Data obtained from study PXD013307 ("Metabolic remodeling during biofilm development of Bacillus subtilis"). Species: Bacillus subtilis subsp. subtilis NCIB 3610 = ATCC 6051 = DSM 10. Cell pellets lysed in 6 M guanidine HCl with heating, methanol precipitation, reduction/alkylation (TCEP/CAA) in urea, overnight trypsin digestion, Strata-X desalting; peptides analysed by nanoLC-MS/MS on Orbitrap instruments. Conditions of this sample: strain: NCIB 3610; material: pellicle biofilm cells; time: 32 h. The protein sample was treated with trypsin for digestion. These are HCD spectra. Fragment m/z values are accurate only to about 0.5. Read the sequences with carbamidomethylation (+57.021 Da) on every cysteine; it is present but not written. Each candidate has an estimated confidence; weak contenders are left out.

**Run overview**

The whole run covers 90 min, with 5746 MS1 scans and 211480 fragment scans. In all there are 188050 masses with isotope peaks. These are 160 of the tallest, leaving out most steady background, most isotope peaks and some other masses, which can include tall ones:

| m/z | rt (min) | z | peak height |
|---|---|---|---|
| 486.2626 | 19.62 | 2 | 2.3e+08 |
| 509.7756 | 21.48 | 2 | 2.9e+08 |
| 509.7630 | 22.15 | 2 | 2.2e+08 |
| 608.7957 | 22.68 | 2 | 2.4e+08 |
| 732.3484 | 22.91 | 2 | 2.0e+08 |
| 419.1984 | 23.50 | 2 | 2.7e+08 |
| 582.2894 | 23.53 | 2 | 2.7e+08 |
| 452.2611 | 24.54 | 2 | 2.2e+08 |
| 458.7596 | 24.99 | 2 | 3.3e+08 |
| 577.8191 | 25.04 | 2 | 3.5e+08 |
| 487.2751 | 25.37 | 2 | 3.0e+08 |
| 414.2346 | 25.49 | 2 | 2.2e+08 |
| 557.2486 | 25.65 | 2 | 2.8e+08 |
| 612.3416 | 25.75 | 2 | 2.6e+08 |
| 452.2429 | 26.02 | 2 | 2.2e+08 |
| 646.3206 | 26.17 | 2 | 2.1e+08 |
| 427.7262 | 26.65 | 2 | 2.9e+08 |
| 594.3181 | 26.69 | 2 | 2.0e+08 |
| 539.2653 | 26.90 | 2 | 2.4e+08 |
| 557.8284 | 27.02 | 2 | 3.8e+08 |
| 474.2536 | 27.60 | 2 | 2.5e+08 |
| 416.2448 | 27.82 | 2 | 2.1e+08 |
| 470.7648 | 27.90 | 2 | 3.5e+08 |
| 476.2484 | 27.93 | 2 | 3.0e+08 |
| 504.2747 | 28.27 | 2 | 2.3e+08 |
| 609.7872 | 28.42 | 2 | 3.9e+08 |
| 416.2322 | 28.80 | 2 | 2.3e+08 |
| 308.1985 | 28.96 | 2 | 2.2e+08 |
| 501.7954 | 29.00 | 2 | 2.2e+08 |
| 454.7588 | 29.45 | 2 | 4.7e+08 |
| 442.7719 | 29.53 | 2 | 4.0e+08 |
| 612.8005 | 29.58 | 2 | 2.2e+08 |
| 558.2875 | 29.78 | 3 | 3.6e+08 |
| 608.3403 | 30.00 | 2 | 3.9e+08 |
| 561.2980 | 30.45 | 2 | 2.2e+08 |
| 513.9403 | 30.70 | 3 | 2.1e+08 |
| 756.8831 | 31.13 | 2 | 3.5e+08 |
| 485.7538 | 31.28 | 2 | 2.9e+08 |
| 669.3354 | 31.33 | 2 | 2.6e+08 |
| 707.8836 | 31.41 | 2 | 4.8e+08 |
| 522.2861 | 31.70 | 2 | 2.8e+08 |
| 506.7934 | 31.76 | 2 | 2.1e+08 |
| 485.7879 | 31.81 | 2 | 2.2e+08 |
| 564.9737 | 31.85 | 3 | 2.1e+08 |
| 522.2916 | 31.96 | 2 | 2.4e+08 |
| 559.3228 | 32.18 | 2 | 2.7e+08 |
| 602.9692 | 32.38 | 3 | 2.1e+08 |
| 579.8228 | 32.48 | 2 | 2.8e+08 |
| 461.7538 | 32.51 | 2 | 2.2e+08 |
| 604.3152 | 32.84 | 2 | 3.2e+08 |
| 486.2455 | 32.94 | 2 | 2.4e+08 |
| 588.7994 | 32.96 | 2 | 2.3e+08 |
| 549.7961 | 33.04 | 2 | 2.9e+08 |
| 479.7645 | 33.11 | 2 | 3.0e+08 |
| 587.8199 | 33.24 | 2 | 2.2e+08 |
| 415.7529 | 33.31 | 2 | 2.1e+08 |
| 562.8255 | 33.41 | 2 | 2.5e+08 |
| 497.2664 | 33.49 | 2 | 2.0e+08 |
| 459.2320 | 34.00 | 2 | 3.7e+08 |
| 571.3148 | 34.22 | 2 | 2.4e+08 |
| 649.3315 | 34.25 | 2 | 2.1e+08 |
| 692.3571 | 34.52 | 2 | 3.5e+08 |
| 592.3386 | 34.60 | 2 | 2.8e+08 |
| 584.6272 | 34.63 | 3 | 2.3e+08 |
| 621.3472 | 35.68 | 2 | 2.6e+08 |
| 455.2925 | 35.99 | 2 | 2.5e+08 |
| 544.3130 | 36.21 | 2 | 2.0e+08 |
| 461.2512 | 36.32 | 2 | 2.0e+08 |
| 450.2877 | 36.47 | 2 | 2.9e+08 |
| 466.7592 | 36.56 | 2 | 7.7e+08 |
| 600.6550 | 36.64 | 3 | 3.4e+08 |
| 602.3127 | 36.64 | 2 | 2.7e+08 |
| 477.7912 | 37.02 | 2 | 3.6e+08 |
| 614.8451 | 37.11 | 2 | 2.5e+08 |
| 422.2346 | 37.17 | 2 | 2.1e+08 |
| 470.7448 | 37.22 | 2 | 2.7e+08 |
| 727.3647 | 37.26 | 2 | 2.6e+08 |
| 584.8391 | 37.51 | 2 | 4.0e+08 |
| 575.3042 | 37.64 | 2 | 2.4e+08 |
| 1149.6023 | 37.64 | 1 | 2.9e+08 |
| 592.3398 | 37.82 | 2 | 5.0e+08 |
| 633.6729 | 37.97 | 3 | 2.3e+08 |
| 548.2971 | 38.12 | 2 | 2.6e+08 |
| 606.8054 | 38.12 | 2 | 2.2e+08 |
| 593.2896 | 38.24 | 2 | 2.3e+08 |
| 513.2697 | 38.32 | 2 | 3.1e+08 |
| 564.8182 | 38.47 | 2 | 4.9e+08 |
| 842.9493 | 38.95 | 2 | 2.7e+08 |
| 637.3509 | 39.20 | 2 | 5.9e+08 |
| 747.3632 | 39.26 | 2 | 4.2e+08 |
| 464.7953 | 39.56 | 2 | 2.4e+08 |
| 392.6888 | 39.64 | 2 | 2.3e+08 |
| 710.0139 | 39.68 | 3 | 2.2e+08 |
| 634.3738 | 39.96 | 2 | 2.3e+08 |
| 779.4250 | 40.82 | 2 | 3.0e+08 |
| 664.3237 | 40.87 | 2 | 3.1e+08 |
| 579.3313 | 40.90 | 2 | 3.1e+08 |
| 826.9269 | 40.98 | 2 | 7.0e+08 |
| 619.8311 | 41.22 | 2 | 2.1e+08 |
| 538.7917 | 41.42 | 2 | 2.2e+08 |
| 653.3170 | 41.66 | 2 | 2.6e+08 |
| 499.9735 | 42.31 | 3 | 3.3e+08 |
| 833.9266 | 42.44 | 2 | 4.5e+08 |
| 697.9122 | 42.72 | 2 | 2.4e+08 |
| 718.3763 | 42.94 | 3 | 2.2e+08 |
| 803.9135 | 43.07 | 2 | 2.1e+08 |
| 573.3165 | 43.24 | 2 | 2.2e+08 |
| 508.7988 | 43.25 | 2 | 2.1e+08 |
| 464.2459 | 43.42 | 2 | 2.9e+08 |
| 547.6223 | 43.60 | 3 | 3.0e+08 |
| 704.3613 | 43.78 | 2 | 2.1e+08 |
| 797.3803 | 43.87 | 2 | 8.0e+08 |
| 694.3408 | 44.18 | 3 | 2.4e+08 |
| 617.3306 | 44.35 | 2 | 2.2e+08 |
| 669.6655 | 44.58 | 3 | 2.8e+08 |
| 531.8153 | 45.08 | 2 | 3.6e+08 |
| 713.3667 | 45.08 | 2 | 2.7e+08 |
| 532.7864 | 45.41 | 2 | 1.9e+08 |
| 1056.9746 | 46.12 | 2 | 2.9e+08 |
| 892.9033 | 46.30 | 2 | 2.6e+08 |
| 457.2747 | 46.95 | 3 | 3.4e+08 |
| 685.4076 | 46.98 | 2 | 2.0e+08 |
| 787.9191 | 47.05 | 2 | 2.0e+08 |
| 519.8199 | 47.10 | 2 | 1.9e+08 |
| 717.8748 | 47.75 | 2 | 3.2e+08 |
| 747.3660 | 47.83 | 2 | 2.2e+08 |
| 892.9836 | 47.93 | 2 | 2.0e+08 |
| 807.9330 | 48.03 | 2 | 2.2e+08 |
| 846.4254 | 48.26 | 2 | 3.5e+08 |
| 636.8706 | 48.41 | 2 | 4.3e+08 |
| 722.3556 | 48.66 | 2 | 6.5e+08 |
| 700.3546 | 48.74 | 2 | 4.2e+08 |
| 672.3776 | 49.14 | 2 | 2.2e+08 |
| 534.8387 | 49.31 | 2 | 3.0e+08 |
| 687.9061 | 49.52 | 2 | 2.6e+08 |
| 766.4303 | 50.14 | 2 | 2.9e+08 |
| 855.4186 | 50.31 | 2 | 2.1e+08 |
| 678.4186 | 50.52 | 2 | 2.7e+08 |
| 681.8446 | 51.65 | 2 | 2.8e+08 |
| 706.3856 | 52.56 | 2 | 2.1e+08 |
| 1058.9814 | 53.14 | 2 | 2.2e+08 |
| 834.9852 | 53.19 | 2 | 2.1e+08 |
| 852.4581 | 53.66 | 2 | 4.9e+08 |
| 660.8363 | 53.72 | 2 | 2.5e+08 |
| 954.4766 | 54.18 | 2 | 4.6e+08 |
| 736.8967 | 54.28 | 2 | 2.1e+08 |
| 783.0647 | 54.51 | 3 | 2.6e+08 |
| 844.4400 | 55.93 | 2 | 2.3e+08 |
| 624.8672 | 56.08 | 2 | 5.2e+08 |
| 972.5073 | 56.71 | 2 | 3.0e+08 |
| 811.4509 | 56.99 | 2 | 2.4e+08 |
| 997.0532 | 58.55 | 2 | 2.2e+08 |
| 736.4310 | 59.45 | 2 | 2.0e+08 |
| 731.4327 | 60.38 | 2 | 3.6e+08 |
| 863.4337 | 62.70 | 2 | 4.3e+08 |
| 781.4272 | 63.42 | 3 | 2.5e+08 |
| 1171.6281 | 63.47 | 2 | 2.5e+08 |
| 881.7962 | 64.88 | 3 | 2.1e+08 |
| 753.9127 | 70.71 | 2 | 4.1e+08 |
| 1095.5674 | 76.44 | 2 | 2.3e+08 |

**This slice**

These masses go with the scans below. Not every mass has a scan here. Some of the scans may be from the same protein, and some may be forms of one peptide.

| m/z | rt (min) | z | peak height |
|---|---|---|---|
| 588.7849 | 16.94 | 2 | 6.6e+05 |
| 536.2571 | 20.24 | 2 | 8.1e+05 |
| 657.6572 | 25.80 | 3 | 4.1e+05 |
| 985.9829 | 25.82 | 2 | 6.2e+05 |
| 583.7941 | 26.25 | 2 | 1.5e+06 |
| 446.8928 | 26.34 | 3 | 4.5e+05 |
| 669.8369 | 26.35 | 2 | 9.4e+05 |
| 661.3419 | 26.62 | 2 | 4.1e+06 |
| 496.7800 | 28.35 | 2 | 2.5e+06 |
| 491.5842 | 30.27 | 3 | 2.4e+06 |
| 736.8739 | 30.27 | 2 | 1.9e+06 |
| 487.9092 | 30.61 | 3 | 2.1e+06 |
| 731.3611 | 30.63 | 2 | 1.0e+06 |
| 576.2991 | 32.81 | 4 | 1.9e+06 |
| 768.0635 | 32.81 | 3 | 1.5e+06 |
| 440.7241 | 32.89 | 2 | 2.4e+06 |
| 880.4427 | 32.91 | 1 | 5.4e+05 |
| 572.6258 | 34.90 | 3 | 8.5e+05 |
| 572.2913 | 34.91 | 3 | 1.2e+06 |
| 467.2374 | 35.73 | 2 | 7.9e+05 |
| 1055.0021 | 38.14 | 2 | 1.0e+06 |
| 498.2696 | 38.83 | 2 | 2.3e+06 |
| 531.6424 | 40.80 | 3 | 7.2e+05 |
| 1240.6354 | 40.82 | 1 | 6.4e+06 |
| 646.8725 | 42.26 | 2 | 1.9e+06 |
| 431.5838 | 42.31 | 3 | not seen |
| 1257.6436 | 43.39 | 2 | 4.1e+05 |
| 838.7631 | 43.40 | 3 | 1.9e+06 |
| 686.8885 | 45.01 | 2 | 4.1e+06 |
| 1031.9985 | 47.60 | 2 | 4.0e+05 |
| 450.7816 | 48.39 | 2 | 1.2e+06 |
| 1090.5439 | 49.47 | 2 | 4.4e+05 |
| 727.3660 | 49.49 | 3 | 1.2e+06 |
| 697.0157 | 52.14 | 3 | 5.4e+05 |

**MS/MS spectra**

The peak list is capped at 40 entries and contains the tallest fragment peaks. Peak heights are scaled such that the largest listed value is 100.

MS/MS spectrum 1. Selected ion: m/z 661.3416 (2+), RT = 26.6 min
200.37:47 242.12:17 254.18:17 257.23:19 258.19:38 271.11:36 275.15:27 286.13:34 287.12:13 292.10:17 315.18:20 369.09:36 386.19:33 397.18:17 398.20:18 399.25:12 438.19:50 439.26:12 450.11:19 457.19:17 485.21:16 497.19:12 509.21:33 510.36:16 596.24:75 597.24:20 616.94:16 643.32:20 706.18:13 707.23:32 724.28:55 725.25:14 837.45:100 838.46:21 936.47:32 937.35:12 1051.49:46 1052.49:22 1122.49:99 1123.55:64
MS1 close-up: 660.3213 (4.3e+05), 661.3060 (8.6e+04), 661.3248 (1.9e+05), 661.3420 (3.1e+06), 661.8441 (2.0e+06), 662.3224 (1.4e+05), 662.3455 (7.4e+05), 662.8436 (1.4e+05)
Interpreted peaks: 275.15 y2 +QK; 438.19 y3 +Y; 509.21 y4 +A; 596.24 y5 +S; 724.28 y6 +Q; 837.45 y7 +I; 936.47 y8 +V; 1051.49 y9 +D; 1122.49 y10 +A; 271.11 b3 +AQA; 386.19 b4 +D; 485.21 b5 +V; 616.94 y11-H2O^2; 254.18 b3-NH3; 369.09 b4-NH3; 457.19 a5; 439.26 y3+i; 597.24 y5+i; 725.25 y6+i; 838.46 y7+i; 937.35 y8+i; 1052.49 y9+i; 1123.55 y10+i
Proposed peptide: AQADVIQSAYQK
Match probability: 0.99
Source protein: Polyketide synthase PksN (pksN, O31782)

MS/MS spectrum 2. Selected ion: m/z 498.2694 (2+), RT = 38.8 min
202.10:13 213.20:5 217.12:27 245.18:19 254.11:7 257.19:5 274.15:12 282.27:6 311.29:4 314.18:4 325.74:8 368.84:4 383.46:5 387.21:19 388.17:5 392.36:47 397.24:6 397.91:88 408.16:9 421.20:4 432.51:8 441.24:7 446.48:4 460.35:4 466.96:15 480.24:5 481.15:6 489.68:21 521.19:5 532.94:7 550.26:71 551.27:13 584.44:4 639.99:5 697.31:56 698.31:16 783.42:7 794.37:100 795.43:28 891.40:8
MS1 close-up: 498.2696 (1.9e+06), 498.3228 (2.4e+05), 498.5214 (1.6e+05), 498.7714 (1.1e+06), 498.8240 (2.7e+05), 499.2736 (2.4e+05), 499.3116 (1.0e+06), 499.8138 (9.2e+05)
Interpreted peaks: 274.15 y2 +VR; 387.21 y3 +I; 550.26 y4 +Y; 697.31 y5 +F; 794.37 y6 +P; 397.91 y6^2; 441.24 y7^2 +S; 202.10 b2 +NS; 257.19 y2-NH3; 388.17 y3+i; 551.27 y4+i; 698.31 y5+i; 795.43 y6+i
Proposed peptide: NSPFYIVR
Match probability: 0.99
Source protein: Polyketide synthase PksN (pksN, O31782)

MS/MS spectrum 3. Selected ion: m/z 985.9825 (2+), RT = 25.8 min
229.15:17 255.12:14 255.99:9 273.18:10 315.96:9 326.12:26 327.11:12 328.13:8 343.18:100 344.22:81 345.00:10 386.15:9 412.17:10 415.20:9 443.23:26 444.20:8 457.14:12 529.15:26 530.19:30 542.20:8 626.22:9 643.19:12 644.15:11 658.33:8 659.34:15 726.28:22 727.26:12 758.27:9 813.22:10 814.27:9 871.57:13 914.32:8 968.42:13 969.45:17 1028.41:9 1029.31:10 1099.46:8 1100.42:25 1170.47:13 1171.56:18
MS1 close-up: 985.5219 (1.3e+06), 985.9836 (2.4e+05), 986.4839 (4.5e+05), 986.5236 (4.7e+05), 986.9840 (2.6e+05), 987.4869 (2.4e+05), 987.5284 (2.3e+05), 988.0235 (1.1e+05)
Interpreted peaks: 386.15 y3 +PNR; 443.23 y4 +G; 542.20 y5 +V; 726.28 y7 +PS; 813.22 y8 +S; 914.32 y9 +T; 1028.41 y10 +N; 1099.46 y11 +A; 1170.47 y12 +A; 273.18 b3 +ANS; 457.14 b5 +AI; 643.19 b7 +EG; 255.12 b3-H2O; 326.12 b4-H2O; 626.22 b7-NH3; 444.20 y4+i; 727.26 y7+i
Proposed peptide: ANSAIEGSAAANTSPSVGPNR
Match probability: 0.99
Source protein: Polyketide synthase PksN (pksN, O31782)

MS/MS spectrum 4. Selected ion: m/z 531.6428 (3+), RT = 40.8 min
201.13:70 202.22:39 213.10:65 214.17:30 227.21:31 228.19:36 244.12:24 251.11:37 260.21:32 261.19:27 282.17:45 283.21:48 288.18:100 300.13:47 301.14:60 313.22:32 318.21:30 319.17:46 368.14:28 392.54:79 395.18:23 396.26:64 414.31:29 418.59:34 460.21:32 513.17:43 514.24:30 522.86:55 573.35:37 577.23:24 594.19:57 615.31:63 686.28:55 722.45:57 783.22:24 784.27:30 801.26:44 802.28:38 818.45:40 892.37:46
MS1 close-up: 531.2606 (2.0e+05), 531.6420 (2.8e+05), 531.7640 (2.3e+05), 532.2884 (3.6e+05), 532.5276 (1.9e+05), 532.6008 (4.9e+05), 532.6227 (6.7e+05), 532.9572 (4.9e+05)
Interpreted peaks: 260.21 y2 +IK; 244.12 y5^2 +AGV; 615.31 y7 +GA; 686.28 y8 +A; 418.59 b8^2; 368.14 b4-H2O; 301.14 a3
Proposed peptide: TNIGHLSLAAGAAGVIK
Match probability: 0.90
Source protein: Polyketide synthase PksN (pksN, O31782)

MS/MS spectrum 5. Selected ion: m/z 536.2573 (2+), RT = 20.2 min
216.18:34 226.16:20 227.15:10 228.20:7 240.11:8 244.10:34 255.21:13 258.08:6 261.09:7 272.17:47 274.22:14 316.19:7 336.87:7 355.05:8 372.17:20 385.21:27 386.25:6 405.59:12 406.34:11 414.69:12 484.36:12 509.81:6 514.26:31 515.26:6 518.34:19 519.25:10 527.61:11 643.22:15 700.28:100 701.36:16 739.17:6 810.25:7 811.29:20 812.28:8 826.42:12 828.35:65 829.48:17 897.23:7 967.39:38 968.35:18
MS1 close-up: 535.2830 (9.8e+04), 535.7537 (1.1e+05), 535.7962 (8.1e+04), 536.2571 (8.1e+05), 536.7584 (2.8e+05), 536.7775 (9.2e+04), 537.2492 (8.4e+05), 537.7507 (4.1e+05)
Interpreted peaks: 272.17 y2 +PR; 385.21 y3 +L; 514.26 y4 +E; 258.08 y4^2; 643.22 y5 +E; 700.28 y6 +G; 828.35 y7 +Q; 414.69 y7^2; 244.10 b2 +NE; 372.17 b3 +Q; 897.23 b8; 810.25 y7-H2O; 811.29 y7-NH3; 226.16 b2-H2O; 355.05 b3-NH3; 216.18 a2; 386.25 y3+i; 515.26 y4+i; 701.36 y6+i; 812.28 y7-NH3+i; 829.48 y7+i
Proposed peptide: NEQGEELPR
Match probability: 0.99
Source protein: Polyketide synthase PksN (pksN, O31782)

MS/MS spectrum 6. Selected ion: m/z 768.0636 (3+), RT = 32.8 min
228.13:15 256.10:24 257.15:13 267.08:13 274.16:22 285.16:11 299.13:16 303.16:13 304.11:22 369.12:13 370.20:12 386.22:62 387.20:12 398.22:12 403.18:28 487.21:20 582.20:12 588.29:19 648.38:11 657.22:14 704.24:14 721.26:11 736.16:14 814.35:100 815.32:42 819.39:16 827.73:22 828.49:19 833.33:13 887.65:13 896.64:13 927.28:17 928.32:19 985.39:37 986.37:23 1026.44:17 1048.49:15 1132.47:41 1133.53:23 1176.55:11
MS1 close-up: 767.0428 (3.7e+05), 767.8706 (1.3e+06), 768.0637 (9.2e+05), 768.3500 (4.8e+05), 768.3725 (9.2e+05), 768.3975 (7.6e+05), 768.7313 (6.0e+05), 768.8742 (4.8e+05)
Interpreted peaks: 303.16 y2 +QR; 833.33 y7; 1048.49 y9 +NT; 1176.55 y10 +Q; 657.22 y11^2 +H; 896.64 y15^2; 228.13 b3 +LGG; 299.13 b4 +A; 398.22 b5 +V; 648.38 b7 +LH; 285.16 y2-H2O; 887.65 y15-H2O^2; 827.73 y14^2 or b16-NH3^2
Proposed peptide: LGGAVLHPLMHQNTSNLSEQR
Match probability: 0.99
Source protein: Polyketide synthase PksN (pksN, O31782)

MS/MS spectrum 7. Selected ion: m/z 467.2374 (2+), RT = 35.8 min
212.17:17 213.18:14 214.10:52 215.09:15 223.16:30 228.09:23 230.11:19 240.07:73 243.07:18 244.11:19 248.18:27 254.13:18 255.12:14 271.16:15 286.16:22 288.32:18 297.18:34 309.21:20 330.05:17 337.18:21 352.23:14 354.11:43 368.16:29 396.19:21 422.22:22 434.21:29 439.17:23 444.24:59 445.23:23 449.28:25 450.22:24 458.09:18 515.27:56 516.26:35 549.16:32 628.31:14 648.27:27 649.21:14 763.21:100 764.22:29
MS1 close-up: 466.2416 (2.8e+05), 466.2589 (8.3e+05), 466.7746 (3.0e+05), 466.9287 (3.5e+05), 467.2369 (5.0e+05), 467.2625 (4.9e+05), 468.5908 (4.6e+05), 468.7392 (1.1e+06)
Interpreted peaks: 248.18 y2 +TK; 434.21 y3 +W; 549.16 y4 +D; 648.27 y5 +V; 763.21 y6 +D; 286.16 b3 +GLD; 230.11 y2-H2O; 458.09 precursor-H2O^2; 649.21 y5+i; 764.22 y6+i
Proposed peptide: GLDVDWTK
Match probability: 0.99
Source protein: Polyketide synthase PksN (pksN, O31782)

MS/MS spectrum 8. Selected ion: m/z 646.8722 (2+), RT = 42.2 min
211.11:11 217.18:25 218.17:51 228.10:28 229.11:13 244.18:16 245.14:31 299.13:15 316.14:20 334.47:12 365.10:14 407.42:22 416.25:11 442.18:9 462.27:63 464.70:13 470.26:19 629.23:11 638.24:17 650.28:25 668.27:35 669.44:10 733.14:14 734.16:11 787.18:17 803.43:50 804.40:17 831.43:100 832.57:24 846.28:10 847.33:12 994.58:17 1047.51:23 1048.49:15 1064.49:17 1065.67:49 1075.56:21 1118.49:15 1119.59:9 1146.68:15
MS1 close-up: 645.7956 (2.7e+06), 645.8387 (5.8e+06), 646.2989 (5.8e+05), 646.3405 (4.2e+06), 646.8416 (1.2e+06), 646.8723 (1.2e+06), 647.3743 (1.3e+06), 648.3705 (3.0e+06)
Interpreted peaks: 218.17 y2 +AK; 365.10 y3 +F; 462.27 y4 +P; 470.26 b4; 668.27 b6 +PT; 831.43 b7 +Y; 416.25 b7^2; 464.70 b8^2 +P; 1075.56 b9 +F; 1146.68 b10 +A; 650.28 b6-H2O; 442.18 a4; 803.43 a7; 669.44 b6+i; 832.57 b7+i
Proposed peptide: RISLPTYPFAK
Match probability: 0.98
Source protein: Polyketide synthase PksN (pksN, O31782)

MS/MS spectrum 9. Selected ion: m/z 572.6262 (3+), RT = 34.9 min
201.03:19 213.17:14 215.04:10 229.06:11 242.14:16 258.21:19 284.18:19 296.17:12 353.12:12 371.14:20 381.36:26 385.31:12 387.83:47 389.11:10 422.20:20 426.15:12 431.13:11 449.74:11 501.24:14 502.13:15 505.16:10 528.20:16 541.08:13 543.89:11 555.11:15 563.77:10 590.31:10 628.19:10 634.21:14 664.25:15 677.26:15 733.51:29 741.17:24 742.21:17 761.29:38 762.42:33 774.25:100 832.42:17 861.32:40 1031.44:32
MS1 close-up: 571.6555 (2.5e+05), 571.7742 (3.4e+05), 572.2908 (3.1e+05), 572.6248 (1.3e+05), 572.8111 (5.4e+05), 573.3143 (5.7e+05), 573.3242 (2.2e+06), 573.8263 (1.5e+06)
Interpreted peaks: 501.24 y4; 664.25 y5 +Y; 761.29 y6 +P; 381.36 y6^2; 201.03 b2 +SL; 741.17 b6; 371.14 y3-NH3 or b6^2
Proposed peptide: SLHCENVNPYIQLK at M+1
Match probability: 0.85
Source protein: Polyketide synthase PksN (pksN, O31782)

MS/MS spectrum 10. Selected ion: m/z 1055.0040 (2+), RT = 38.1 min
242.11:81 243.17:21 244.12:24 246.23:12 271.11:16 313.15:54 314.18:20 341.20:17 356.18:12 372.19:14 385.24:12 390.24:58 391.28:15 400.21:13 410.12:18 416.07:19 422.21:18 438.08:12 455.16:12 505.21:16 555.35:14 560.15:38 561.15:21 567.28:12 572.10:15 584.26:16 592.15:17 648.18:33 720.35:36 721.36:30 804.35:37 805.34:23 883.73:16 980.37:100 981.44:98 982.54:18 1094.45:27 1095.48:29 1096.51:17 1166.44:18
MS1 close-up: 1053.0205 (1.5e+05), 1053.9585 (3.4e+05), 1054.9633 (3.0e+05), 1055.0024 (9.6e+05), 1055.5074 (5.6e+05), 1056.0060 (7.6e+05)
Interpreted peaks: 246.23 y2 +VK; 390.24 y4 +GS; 560.15 y6 +GL; 720.35 y7 +C; 980.37 y9 +PY; 1094.45 y10 +N; 242.11 b3 +ALG; 341.20 b4 +V; 455.16 b5 +N; 584.26 b6 +E; 372.19 y4-H2O; 567.28 b6-NH3; 313.15 a4; 391.28 y4+i
Proposed peptide: ALGVNEGDTSANPYCGLGSVK
Match probability: 0.99
Source protein: Polyketide synthase PksN (pksN, O31782)

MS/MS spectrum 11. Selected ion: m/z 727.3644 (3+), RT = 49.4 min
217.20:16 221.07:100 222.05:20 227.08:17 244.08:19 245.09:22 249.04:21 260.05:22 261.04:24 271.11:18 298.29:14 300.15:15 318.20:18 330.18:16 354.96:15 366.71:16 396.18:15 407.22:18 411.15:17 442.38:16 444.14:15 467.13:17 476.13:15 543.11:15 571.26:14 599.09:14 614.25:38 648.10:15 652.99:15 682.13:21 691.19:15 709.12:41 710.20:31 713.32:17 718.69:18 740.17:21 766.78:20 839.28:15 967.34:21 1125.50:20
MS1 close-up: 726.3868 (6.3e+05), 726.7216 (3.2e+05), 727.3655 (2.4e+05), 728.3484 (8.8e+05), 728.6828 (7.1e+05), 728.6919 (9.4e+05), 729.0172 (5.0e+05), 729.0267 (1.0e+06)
Interpreted peaks: 260.05 y2 +LK; 407.22 y3 +F; 571.26 y11^2; 709.12 y14^2 +GFA; 766.78 y15^2 +D; 249.04 b2 +TF; 682.13 b13^2; 221.07 a2
Proposed peptide: TFSNQADGFAHGEGAGILFLK
Match probability: 0.90
Source protein: Polyketide synthase PksN (pksN, O31782)

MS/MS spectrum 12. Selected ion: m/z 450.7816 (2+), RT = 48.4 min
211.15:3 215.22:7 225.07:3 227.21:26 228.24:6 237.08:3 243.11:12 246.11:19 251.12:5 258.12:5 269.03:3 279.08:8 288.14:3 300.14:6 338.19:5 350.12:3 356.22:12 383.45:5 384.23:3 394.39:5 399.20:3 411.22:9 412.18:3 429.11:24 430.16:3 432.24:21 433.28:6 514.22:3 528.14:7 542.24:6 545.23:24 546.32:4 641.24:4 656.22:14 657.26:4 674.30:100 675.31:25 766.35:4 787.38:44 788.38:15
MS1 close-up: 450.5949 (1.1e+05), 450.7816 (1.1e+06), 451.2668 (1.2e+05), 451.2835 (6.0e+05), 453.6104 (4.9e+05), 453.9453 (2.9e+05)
Interpreted peaks: 246.11 y2 +VK; 432.24 y3 +W; 545.23 y4 +L; 674.30 y5 +E; 787.38 y6 +L; 227.21 b2 +LL; 356.22 b3 +E; 656.22 y5-H2O; 338.19 b3-H2O; 433.28 y3+i; 546.32 y4+i; 675.31 y5+i; 788.38 y6+i
Proposed peptide: LLELWVK
Match probability: 0.60
Next best: ILELWVK, probability 0.30
Source protein: Polyketide synthase PksN (pksN, O31782) (or a close relative)

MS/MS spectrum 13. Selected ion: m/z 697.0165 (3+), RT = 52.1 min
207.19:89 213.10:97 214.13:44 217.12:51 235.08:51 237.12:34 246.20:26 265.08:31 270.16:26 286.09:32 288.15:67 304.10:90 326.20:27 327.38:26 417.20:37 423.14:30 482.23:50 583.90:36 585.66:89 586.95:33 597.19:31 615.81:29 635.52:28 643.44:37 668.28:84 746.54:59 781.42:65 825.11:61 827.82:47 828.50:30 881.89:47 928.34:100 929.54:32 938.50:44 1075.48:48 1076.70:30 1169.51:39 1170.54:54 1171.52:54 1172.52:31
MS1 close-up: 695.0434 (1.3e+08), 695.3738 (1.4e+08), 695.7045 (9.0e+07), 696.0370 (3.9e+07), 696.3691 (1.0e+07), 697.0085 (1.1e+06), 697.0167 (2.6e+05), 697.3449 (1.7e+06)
Interpreted peaks: 246.20 y2 +VK; 482.23 y4 +HV; 597.19 y5 +D; 668.28 y6 +A; 781.42 y7 +L; 1075.48 y9 +FF; 746.54 y13^2; 827.82 y14^2 +Y; 235.08 b2 +FS; 304.10 b3-H2O; 928.34 y8 or y16^2
Proposed peptide: FSSIYTGEEFFLADHVVK
Match probability: 0.99
Source protein: Polyketide synthase PksN (pksN, O31782)

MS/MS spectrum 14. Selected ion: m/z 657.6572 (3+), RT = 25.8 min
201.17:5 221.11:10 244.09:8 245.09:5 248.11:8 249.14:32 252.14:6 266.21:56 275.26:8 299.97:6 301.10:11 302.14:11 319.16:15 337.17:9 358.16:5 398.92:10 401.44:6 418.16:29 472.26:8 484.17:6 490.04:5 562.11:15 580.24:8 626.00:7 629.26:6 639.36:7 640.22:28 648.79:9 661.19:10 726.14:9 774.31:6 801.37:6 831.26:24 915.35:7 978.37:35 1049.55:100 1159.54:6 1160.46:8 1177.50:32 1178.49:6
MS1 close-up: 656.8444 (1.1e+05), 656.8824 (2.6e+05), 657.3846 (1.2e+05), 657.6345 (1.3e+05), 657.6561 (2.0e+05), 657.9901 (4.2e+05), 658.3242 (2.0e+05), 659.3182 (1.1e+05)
Interpreted peaks: 629.26 y6; 726.14 y7 +P; 801.37 b9; 472.26 b11^2 +AA; 580.24 b13^2 +NT
Proposed peptide: ANSAIEGSAAANTSPSVGPNR
Match probability: 0.60
Source protein: Polyketide synthase PksN (pksN, O31782), if the peptide is right

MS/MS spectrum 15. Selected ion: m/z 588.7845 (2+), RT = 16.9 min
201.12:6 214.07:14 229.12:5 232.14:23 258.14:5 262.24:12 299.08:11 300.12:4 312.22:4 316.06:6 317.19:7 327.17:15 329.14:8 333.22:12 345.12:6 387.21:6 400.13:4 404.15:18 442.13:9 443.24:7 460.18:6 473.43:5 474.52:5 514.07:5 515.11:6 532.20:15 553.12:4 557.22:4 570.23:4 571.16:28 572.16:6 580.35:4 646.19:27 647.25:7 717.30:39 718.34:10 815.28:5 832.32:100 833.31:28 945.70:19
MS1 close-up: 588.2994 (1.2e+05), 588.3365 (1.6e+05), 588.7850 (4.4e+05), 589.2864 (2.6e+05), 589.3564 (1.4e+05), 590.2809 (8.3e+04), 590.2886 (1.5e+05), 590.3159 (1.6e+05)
Interpreted peaks: 262.24 y2 +SR; 333.22 y3 +A; 404.15 y4 +A; 532.20 y5 +Q; 646.19 y6 +N; 717.30 y7 +A; 832.32 y8 +D; 945.70 y9 +I; 473.43 y9^2; 232.14 b3 +SGS; 345.12 b4 +I; 460.18 b5 +D; 316.06 y3-NH3; 387.21 y4-NH3; 515.11 y5-NH3; 815.28 y8-NH3; 214.07 b3-H2O; 327.17 b4-H2O; 442.13 b5-H2O; 317.19 a4; 647.25 y6+i; 718.34 y7+i; 833.31 y8+i
Proposed peptide: SGSIDANQAASR
Match probability: 0.99
Source protein: Polyketide synthase PksN (pksN, O31782)

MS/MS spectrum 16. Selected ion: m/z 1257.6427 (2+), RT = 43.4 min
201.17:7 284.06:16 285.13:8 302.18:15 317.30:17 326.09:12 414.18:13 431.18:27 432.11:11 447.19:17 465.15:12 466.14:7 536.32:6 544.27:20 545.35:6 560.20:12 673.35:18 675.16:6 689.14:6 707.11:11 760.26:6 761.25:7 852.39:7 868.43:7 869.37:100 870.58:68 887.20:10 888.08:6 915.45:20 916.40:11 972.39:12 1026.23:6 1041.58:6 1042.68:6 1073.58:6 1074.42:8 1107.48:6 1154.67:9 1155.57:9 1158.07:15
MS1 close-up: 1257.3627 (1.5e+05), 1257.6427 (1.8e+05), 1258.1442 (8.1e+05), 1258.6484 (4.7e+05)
Interpreted peaks: 317.30 y3 +GLK; 431.18 y4 +N; 544.27 y5 +I; 673.35 y6 +E; 869.37 y8 +PV; 1041.58 y10 +GD; 1154.67 y11 +L; 201.17 b2 +TV; 302.18 b3 +T; 465.15 b4 +Y; 707.11 b6 +IE; 915.45 b8 +AH; 972.39 b9 +G; 1073.58 b10 +T; 414.18 y4-NH3; 852.39 y8-NH3; 284.06 b3-H2O; 447.19 b4-H2O; 560.20 b5-H2O; 689.14 b6-H2O; 760.26 b7-H2O; 761.25 b7-NH3; 887.20 a8; 432.11 y4+i; 545.35 y5+i; 916.40 b8+i
Proposed peptide: TVTYIEAHGTGTELGDPVEINGLK
Match probability: 0.99
Source protein: Polyketide synthase PksN (pksN, O31782)

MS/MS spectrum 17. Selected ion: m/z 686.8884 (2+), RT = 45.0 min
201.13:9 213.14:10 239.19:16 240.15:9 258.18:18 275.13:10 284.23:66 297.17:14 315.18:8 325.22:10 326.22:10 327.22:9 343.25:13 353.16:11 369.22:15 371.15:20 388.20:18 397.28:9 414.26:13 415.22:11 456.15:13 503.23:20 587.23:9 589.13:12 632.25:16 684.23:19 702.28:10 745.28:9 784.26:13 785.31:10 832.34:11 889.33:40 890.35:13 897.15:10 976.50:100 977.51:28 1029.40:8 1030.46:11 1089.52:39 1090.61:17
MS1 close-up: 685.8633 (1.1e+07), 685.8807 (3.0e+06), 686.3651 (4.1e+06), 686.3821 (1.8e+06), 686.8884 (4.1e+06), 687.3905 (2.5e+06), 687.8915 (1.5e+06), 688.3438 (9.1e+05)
Interpreted peaks: 275.13 y2 +QK; 388.20 y3 +L; 503.23 y4 +D; 632.25 y5 +E; 745.28 y6 +I; 832.34 y7 +S; 889.33 y8 +G; 976.50 y9 +S; 1089.52 y10 +I; 284.23 b3 +LGI; 397.28 b4 +I; 258.18 y2-NH3; 371.15 y3-NH3; 369.22 a4; 890.35 y8+i; 977.51 y9+i; 1090.61 y10+i
Proposed peptide: LGIISGSIEDLQK
Match probability: 0.99
Source protein: Polyketide synthase PksN (pksN, O31782)

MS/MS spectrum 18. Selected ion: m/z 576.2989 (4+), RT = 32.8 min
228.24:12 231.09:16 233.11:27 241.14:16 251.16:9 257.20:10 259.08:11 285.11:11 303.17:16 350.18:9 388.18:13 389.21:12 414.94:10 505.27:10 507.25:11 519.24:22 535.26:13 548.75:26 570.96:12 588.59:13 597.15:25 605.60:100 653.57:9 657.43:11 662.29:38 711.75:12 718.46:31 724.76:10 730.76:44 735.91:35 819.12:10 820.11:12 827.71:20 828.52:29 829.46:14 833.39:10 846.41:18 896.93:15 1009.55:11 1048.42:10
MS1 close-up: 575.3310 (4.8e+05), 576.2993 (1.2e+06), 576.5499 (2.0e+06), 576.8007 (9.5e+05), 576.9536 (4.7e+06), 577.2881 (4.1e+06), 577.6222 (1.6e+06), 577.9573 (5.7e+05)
Same neutral mass as scan 6, at another charge and at about the same time. Recurring here: scan 6's b3, y2, y7, y9, y11^2 and y15^2.
Interpreted peaks: 303.17 y2 +QR; 519.24 y4 +SE; 833.39 y7 +SNL; 1048.42 y9 +NT; 657.43 y11^2 +HQ; 896.93 y15^2; 711.75 y19^3; 730.76 y20^3 +G; 228.24 b3 +LGG; 285.11 y2-H2O
Proposed peptide: LGGAVLHPLMHQNTSNLSEQR
Match probability: 0.99
Source protein: Polyketide synthase PksN (pksN, O31782)

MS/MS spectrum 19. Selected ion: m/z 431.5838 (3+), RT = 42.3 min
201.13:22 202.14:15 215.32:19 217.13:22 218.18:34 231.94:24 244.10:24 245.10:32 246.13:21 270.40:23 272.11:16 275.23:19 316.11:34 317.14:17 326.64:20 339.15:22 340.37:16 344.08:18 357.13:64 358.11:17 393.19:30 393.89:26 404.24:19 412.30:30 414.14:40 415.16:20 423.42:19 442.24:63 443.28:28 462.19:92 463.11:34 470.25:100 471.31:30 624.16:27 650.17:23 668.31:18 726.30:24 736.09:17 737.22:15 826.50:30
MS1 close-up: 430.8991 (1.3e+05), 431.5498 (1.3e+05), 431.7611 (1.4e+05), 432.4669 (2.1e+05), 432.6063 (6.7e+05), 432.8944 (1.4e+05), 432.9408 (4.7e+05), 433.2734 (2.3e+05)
Same neutral mass as scan 8, in a different charge state and at about the same time. Recurring here: that scan's b4, b6, y2 and y4.
Interpreted peaks: 218.18 y2 +AK; 462.19 y4 +PF; 726.30 y6 +TY; 412.30 y7^2 +P; 357.13 b3 +RIS; 470.25 b4 +L; 668.31 b6 +PT; 339.15 b3-H2O; 275.23 b5-H2O^2; 442.24 a4; 358.11 b3+i; 463.11 y4+i; 471.31 b4+i
Proposed peptide: RISLPTYPFAK
Match probability: 0.98
Source protein: Polyketide synthase PksN (pksN, O31782)

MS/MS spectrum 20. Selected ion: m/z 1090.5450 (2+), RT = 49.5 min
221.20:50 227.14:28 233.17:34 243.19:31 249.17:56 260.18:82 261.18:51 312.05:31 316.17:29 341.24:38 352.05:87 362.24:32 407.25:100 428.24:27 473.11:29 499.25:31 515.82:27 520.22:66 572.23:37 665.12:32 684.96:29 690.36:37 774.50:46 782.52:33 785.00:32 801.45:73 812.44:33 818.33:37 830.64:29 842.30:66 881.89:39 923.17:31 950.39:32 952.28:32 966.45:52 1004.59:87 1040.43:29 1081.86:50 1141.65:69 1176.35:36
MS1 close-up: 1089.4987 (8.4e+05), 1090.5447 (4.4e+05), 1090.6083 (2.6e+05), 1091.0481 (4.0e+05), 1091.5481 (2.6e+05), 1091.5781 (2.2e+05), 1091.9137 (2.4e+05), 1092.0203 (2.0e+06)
Same neutral mass as scan 11, in a different charge state and at about the same time. The peaks in common include that scan's b2, y2 and y3.
Interpreted peaks: 260.18 y2 +LK; 407.25 y3 +F; 520.22 y4 +L; 690.36 y6 +GI; 818.33 y8 +GA; 1004.59 y10 +GE; 1141.65 y11 +H; 923.17 y18^2; 966.45 y19^2 +S; 1040.43 y20^2 +F; 249.17 b2 +TF; 1176.35 b11; 774.50 b16^2; 950.39 b9-H2O; 221.20 a2; 1081.86 precursor-H2O^2
Proposed peptide: TFSNQADGFAHGEGAGILFLK
Match probability: 0.99
Source protein: Polyketide synthase PksN (pksN, O31782)

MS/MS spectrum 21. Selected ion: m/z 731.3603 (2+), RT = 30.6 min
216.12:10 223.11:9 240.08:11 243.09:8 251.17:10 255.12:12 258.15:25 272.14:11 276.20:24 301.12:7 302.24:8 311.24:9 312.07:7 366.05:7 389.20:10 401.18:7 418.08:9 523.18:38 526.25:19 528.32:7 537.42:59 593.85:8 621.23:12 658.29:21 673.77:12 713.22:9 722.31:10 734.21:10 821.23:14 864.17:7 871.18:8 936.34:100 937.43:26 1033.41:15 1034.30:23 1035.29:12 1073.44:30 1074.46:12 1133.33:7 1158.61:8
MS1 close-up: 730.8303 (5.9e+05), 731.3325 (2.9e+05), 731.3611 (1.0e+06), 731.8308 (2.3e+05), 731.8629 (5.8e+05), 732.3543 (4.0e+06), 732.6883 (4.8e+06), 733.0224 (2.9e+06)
Interpreted peaks: 276.20 y2 +EK; 389.20 y3 +I; 526.25 y4 +H; 673.77 y10^2; 272.14 b2 +DR; 621.23 b4 +YW; 734.21 b5 +I; 821.23 b6 +S; 936.34 b7 +D; 1073.44 b8 +H; 537.42 b8^2; 593.85 b9^2 +I; 658.29 b10^2 +E; 258.15 y2-H2O; 255.12 b2-NH3; 418.08 b3-NH3; 528.32 b8-H2O^2; 722.31 precursor-H2O^2; 937.43 b7+i; 1074.46 b8+i
Proposed peptide: DRYWISDHIEK
Match probability: 0.99
Source protein: Polyketide synthase PksN (pksN, O31782)

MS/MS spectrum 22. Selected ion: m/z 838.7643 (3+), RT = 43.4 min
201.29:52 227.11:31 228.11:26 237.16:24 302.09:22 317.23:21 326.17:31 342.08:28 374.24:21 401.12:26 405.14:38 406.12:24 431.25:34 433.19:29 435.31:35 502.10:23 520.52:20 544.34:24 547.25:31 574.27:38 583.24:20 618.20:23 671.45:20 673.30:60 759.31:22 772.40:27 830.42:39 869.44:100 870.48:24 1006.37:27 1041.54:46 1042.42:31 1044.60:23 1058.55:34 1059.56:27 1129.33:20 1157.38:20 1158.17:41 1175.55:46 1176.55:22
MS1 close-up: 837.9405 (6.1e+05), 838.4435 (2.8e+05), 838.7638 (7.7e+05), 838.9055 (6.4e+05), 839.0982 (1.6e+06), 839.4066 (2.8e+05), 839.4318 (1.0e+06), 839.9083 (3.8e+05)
The same neutral mass as scan 16, at another charge and at about the same time. The peaks in common include scan 16's b3, y3, y4, y5, y6, y8 and y10.
Interpreted peaks: 317.23 y3 +GLK; 431.25 y4 +N; 544.34 y5 +I; 673.30 y6 +E; 772.40 y7 +V; 869.44 y8 +P; 435.31 y8^2; 1041.54 y10 +GD; 1157.38 y22^2; 302.09 b3 +TVT; 1175.55 b23-H2O^2; 870.48 y8+i; 1042.42 y10+i
Proposed peptide: TVTYIEAHGTGTELGDPVEINGLK
Match probability: 0.90
Source protein: Polyketide synthase PksN (pksN, O31782)

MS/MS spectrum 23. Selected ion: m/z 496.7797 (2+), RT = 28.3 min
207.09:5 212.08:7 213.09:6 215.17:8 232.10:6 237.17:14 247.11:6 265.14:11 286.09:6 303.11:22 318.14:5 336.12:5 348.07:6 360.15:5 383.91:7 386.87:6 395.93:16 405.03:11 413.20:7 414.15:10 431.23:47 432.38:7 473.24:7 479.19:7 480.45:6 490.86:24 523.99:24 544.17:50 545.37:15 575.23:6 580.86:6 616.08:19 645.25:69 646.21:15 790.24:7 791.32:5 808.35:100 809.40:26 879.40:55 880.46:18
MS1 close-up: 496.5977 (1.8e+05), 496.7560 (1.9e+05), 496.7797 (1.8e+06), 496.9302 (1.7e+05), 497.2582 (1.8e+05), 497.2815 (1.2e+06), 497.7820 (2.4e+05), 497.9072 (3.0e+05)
Interpreted peaks: 232.10 y2 +GR; 303.11 y3 +A; 431.23 y4 +Q; 544.17 y5 +L; 645.25 y6 +T; 808.35 y7 +Y; 405.03 y7^2; 879.40 y8 +A; 348.07 b3 +IAY; 286.09 y3-NH3; 413.20 y4-H2O; 414.15 y4-NH3; 432.38 y4+i; 545.37 y5+i; 646.21 y6+i; 809.40 y7+i; 880.46 y8+i
Proposed peptide: IAYTLQAGR
Match probability: 0.99
Source protein: Polyketide synthase PksN (pksN, O31782)

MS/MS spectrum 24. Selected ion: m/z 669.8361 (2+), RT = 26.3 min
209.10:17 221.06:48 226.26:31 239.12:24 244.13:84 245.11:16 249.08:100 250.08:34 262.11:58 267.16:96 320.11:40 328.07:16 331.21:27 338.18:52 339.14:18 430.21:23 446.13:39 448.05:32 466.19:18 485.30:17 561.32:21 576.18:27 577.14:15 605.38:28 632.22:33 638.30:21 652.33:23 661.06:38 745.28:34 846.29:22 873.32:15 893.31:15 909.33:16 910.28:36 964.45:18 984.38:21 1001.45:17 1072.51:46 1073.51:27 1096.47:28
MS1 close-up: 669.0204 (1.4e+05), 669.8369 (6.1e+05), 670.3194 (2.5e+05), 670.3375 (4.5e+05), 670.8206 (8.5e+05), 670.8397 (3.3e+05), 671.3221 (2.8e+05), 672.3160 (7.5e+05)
Interpreted peaks: 262.11 y2 +DK; 446.13 y4 +AL; 561.32 y5 +D; 632.22 y6 +A; 745.28 y7 +L; 873.32 y8 +Q; 1001.45 y9 +Q; 1072.51 y10 +A; 605.38 y11^2 +H; 267.16 b2 +EH; 338.18 b3 +A; 466.19 b4 +Q; 893.31 b8; 964.45 b9 +A; 984.38 y9-NH3; 249.08 b2-H2O; 320.11 b3-H2O; 448.05 b4-H2O; 576.18 b5-H2O; 239.12 a2; 661.06 precursor-H2O^2; 1073.51 y10+i
Proposed peptide: EHAQQLADALDK
Match probability: 0.99
Source protein: Polyketide synthase PksN (pksN, O31782)

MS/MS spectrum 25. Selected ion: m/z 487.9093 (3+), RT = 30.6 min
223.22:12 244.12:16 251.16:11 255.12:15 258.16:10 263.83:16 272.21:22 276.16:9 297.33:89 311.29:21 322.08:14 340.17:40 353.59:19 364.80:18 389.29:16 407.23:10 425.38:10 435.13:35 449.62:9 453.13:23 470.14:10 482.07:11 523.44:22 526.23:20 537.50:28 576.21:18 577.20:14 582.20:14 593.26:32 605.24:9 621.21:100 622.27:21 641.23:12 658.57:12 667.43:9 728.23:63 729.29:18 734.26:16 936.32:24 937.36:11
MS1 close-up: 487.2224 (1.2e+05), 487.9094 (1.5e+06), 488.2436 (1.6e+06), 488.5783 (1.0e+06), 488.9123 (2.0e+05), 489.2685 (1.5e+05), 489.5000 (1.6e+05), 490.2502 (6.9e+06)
Same neutral mass as scan 21, at another charge and at about the same time. Recurring here: scan 21's b4, b5, b7, b8^2, b10^2, y2, y3 and y4.
Interpreted peaks: 276.16 y2 +EK; 389.29 y3 +I; 526.23 y4 +H; 263.83 y4^2; 641.23 y5 +D; 728.23 y6 +S; 364.80 y6^2; 272.21 b2 +DR; 435.13 b3 +Y; 621.21 b4 +W; 311.29 b4^2; 734.26 b5 +I; 936.32 b7 +SD; 537.50 b8^2 +H; 658.57 b10^2 +IE; 244.12 a2; 407.23 a3; 482.07 precursor-H2O^3; 622.27 b4+i; 729.29 y6+i; 937.36 b7+i
Proposed peptide: DRYWISDHIEK
Match probability: 0.99
Source protein: Polyketide synthase PksN (pksN, O31782)

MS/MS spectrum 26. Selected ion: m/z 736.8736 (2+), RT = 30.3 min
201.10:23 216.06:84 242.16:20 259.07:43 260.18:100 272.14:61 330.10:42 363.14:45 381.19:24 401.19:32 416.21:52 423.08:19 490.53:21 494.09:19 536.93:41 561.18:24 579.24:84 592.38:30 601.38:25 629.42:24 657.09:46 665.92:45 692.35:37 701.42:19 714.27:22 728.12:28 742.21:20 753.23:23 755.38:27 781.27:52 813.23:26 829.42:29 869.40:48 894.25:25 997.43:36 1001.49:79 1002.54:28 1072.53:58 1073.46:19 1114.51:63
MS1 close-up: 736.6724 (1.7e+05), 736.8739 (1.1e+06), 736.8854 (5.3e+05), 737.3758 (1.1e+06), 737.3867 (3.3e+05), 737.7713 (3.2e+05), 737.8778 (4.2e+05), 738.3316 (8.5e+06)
Interpreted peaks: 260.18 y2 +IK; 416.21 y4 +GV; 579.24 y5 +Y; 692.35 y6 +I; 829.42 y7 +H; 1001.49 y9 +GD; 1072.53 y10 +A; 536.93 y10^2; 601.38 y11^2 +E; 665.92 y12^2 +E; 701.42 y13^2 +A; 272.14 b3 +AAE; 401.19 b4 +E; 781.27 b8; 894.25 b9 +I; 1114.51 b11 +YG; 242.16 y2-H2O; 592.38 y11-H2O^2; 753.23 a8; 728.12 precursor-H2O^2; 1002.54 y9+i; 1073.46 y10+i
Proposed peptide: AAEEAGDHIYGVIK
Match probability: 0.99
Source protein: Polyketide synthase PksN (pksN, O31782)

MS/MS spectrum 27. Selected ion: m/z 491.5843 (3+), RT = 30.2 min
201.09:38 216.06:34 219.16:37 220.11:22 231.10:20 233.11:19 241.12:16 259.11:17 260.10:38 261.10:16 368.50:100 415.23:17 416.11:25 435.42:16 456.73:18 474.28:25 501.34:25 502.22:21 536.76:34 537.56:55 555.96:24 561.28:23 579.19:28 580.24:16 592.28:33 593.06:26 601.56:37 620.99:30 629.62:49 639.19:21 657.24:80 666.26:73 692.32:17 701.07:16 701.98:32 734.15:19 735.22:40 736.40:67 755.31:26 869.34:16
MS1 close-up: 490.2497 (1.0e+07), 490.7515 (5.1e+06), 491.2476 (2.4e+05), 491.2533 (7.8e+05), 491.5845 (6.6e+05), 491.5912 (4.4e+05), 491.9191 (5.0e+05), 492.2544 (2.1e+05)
Same neutral mass as scan 26, at another charge and at about the same time. Recurring here: that scan's y2, y4, y5, y6, y10^2, y11^2, y12^2 and y13^2.
Interpreted peaks: 260.10 y2 +IK; 416.11 y4 +GV; 579.19 y5 +Y; 692.32 y6 +I; 415.23 y7^2 +H; 501.34 y9^2 +GD; 536.76 y10^2 +A; 601.56 y11^2 +E; 666.26 y12^2 +E; 701.07 y13^2 +A; 561.28 y5-H2O
Proposed peptide: AAEEAGDHIYGVIK
Match probability: 0.99
Source protein: Polyketide synthase PksN (pksN, O31782)

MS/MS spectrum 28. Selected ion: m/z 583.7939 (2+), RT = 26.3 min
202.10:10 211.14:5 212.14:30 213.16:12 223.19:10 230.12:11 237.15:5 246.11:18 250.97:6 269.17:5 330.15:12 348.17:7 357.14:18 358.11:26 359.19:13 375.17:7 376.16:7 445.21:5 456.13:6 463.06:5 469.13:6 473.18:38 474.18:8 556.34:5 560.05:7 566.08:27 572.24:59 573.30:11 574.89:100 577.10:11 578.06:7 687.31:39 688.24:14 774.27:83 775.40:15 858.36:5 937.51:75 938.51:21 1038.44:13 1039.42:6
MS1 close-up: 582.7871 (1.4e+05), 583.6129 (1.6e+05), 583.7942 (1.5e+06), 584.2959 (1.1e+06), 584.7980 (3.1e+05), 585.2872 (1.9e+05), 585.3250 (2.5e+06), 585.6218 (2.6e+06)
Interpreted peaks: 246.11 y2 +AR; 359.19 y3 +L; 473.18 y4 +N; 572.24 y5 +V; 687.31 y6 +D; 774.27 y7 +S; 937.51 y8 +Y; 469.13 y8^2; 1038.44 y9 +T; 230.12 b2 +QT; 456.13 y4-NH3; 212.14 b2-H2O; 375.17 b3-H2O; 463.06 b4-NH3; 577.10 b5-H2O; 202.10 a2; 574.89 precursor-H2O^2; 474.18 y4+i; 573.30 y5+i; 688.24 y6+i; 775.40 y7+i; 938.51 y8+i; 1039.42 y9+i
Proposed peptide: QTYSDVNLAR
Match probability: 0.99
Source protein: Polyketide synthase PksN (pksN, O31782)

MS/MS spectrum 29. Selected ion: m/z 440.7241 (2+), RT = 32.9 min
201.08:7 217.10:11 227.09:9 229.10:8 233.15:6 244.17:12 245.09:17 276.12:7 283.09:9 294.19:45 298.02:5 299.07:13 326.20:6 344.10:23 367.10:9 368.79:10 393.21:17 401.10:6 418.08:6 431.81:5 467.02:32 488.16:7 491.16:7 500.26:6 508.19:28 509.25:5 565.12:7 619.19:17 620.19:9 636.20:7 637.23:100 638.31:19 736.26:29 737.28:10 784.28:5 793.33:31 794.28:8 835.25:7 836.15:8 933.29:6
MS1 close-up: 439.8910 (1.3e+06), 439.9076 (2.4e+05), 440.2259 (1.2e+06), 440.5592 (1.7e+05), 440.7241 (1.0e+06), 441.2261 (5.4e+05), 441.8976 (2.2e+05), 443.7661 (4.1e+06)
Interpreted peaks: 294.19 y2 +FK; 393.21 y3 +V; 508.19 y4 +D; 637.23 y5 +E; 736.26 y6 +V; 368.79 y6^2; 793.33 y7 +G; 244.17 b3 +SGV; 488.16 b5 +ED; 276.12 y2-H2O; 491.16 y4-NH3; 619.19 y5-H2O; 227.09 b3-NH3; 431.81 precursor-H2O^2; 509.25 y4+i; 638.31 y5+i; 737.28 y6+i; 794.28 y7+i
Proposed peptide: SGVEDVFK
Match probability: 0.99
Source protein: Polyketide synthase PksN (pksN, O31782)

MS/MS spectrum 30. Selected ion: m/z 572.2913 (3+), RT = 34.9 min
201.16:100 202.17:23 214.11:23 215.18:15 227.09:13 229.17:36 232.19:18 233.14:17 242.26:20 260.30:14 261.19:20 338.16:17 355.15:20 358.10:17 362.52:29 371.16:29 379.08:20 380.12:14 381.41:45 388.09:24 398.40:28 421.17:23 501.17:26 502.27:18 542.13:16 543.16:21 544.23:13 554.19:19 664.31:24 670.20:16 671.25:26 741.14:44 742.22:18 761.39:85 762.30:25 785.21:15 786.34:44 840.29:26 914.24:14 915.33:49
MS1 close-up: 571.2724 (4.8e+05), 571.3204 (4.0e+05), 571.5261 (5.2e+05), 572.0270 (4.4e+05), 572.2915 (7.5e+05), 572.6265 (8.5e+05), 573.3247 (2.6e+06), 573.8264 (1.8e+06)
Interpreted peaks: 260.30 y2 +LK; 388.09 y3 +Q; 501.17 y4 +I; 761.39 y6 +PY; 381.41 y6^2; 201.16 b2 +SL; 338.16 b3 +H; 741.14 b6 +CEN; 840.29 b7 +V; 785.21 b13^2; 371.16 b6^2 or y3-NH3; 664.31 y5 or b11^2; 742.22 b6+i; 762.30 y6+i
Proposed peptide: SLHCENVNPYIQLK
Match probability: 0.99
Source protein: Polyketide synthase PksN (pksN, O31782)

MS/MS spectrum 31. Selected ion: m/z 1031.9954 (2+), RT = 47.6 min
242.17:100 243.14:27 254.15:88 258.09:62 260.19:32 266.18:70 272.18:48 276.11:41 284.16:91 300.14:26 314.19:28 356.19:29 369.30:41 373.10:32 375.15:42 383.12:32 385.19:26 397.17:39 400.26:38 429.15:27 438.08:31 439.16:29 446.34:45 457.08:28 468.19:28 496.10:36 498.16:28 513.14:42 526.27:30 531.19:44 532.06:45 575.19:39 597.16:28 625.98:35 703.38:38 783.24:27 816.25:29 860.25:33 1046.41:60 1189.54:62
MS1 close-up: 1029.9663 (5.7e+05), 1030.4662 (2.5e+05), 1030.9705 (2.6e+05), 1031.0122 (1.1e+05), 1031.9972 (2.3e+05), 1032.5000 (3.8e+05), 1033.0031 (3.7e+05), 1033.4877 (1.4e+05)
Interpreted peaks: 276.11 y2 +EK; 375.15 y3 +V; 446.34 y4 +A; 575.19 y5 +E; 703.38 y6 +Q; 816.25 y7 +I; 1189.54 y10 +DEE; 272.18 b3 +GTL; 400.26 b4 +Q; 531.19 b5 +M; 429.15 y4-NH3; 254.15 b3-H2O; 383.12 b4-NH3; 513.14 b5-H2O
Proposed peptide: GTLQMLTEDEEIQEAVEK
Match probability: 0.99
Source protein: Polyketide synthase PksN (pksN, O31782)

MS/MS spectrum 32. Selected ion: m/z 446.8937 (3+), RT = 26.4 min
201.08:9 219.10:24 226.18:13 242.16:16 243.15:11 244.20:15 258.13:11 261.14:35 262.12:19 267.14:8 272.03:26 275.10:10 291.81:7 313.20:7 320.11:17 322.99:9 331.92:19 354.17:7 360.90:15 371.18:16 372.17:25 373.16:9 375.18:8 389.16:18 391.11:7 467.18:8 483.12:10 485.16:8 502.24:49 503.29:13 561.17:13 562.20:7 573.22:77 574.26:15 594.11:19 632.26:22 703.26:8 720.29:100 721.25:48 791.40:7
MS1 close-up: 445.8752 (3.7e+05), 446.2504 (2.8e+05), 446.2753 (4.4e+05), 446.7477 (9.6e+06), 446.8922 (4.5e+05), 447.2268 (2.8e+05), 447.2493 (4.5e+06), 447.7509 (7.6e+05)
The same neutral mass as scan 24, in a different charge state and at about the same time. The peaks in common include scan 24's b2, y5 and y6.
Interpreted peaks: 375.18 y3 +LDK; 561.17 y5 +DA; 632.26 y6 +A; 267.14 b2 +EH; 594.11 b5 +AQQ; 354.17 b6^2 +L; 483.12 b9^2 +ADA; 320.11 b3-H2O
Proposed peptide: EHAQQLADALDK
Match probability: 0.99
Source protein: Polyketide synthase PksN (pksN, O31782)

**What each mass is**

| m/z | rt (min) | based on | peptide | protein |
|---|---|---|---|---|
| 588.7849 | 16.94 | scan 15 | SGSIDANQAASR | pksN |
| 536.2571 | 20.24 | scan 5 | NEQGEELPR | pksN |
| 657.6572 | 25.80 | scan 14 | ANSAIEGSAAANTSPSVGPNR (uncertain) | pksN, if the peptide is right |
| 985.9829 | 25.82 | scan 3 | ANSAIEGSAAANTSPSVGPNR | pksN |
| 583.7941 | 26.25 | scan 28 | QTYSDVNLAR | pksN |
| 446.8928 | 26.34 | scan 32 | EHAQQLADALDK | pksN |
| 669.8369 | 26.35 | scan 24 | EHAQQLADALDK | pksN |
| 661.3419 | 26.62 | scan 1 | AQADVIQSAYQK | pksN |
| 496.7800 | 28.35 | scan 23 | IAYTLQAGR | pksN |
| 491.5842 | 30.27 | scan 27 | AAEEAGDHIYGVIK | pksN |
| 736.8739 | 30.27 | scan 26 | AAEEAGDHIYGVIK | pksN |
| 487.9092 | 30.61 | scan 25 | DRYWISDHIEK | pksN |
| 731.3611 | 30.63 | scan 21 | DRYWISDHIEK | pksN |
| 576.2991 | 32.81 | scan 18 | LGGAVLHPLMHQNTSNLSEQR | pksN |
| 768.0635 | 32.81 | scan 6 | LGGAVLHPLMHQNTSNLSEQR | pksN |
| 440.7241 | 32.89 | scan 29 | SGVEDVFK | pksN |
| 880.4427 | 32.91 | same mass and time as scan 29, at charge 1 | SGVEDVFK | pksN |
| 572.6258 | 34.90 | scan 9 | SLHCENVNPYIQLK at M+1 | pksN |
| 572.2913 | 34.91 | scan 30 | SLHCENVNPYIQLK | pksN |
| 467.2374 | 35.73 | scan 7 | GLDVDWTK | pksN |
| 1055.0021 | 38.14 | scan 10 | ALGVNEGDTSANPYCGLGSVK | pksN |
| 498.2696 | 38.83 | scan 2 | NSPFYIVR | pksN |
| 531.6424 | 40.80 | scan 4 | TNIGHLSLAAGAAGVIK | pksN |
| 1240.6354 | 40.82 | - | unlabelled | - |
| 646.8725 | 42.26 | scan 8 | RISLPTYPFAK | pksN |
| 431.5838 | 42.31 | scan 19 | RISLPTYPFAK | pksN |
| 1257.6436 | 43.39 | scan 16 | TVTYIEAHGTGTELGDPVEINGLK | pksN |
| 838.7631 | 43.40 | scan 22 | TVTYIEAHGTGTELGDPVEINGLK | pksN |
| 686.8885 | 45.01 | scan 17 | LGIISGSIEDLQK | pksN |
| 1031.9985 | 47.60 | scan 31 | GTLQMLTEDEEIQEAVEK | pksN |
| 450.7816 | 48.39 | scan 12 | LLELWVK (I or L uncertain) | pksN (or a close relative) |
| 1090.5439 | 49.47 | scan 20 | TFSNQADGFAHGEGAGILFLK | pksN |
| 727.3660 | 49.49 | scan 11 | TFSNQADGFAHGEGAGILFLK | pksN |
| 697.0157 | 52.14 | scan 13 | FSSIYTGEEFFLADHVVK | pksN |

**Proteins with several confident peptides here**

- Scans 1, 2, 3, 4, 5, 6, 7, 8, 9, 10, 11, 12, 13, 15, 16, 17, 18, 19, 20, 21, 22, 23, 24, 25, 26, 27, 28, 29, 30, 31 and 32: 23 peptides of Polyketide synthase PksN (pksN, O31782). These scans cover residues 2709-2729, 2800-2820, 2824-2837, 2857-2868, 2875-2898, 2903-2940, 2953-2974, 2984-2992, 3045-3075, 3082-3094, 3104-3111, 3117-3134, 3144-3158 and 3167-3239 of its 5488 residues. 1 of the peptides could also come from a close relative. Scan 14 may belong here too.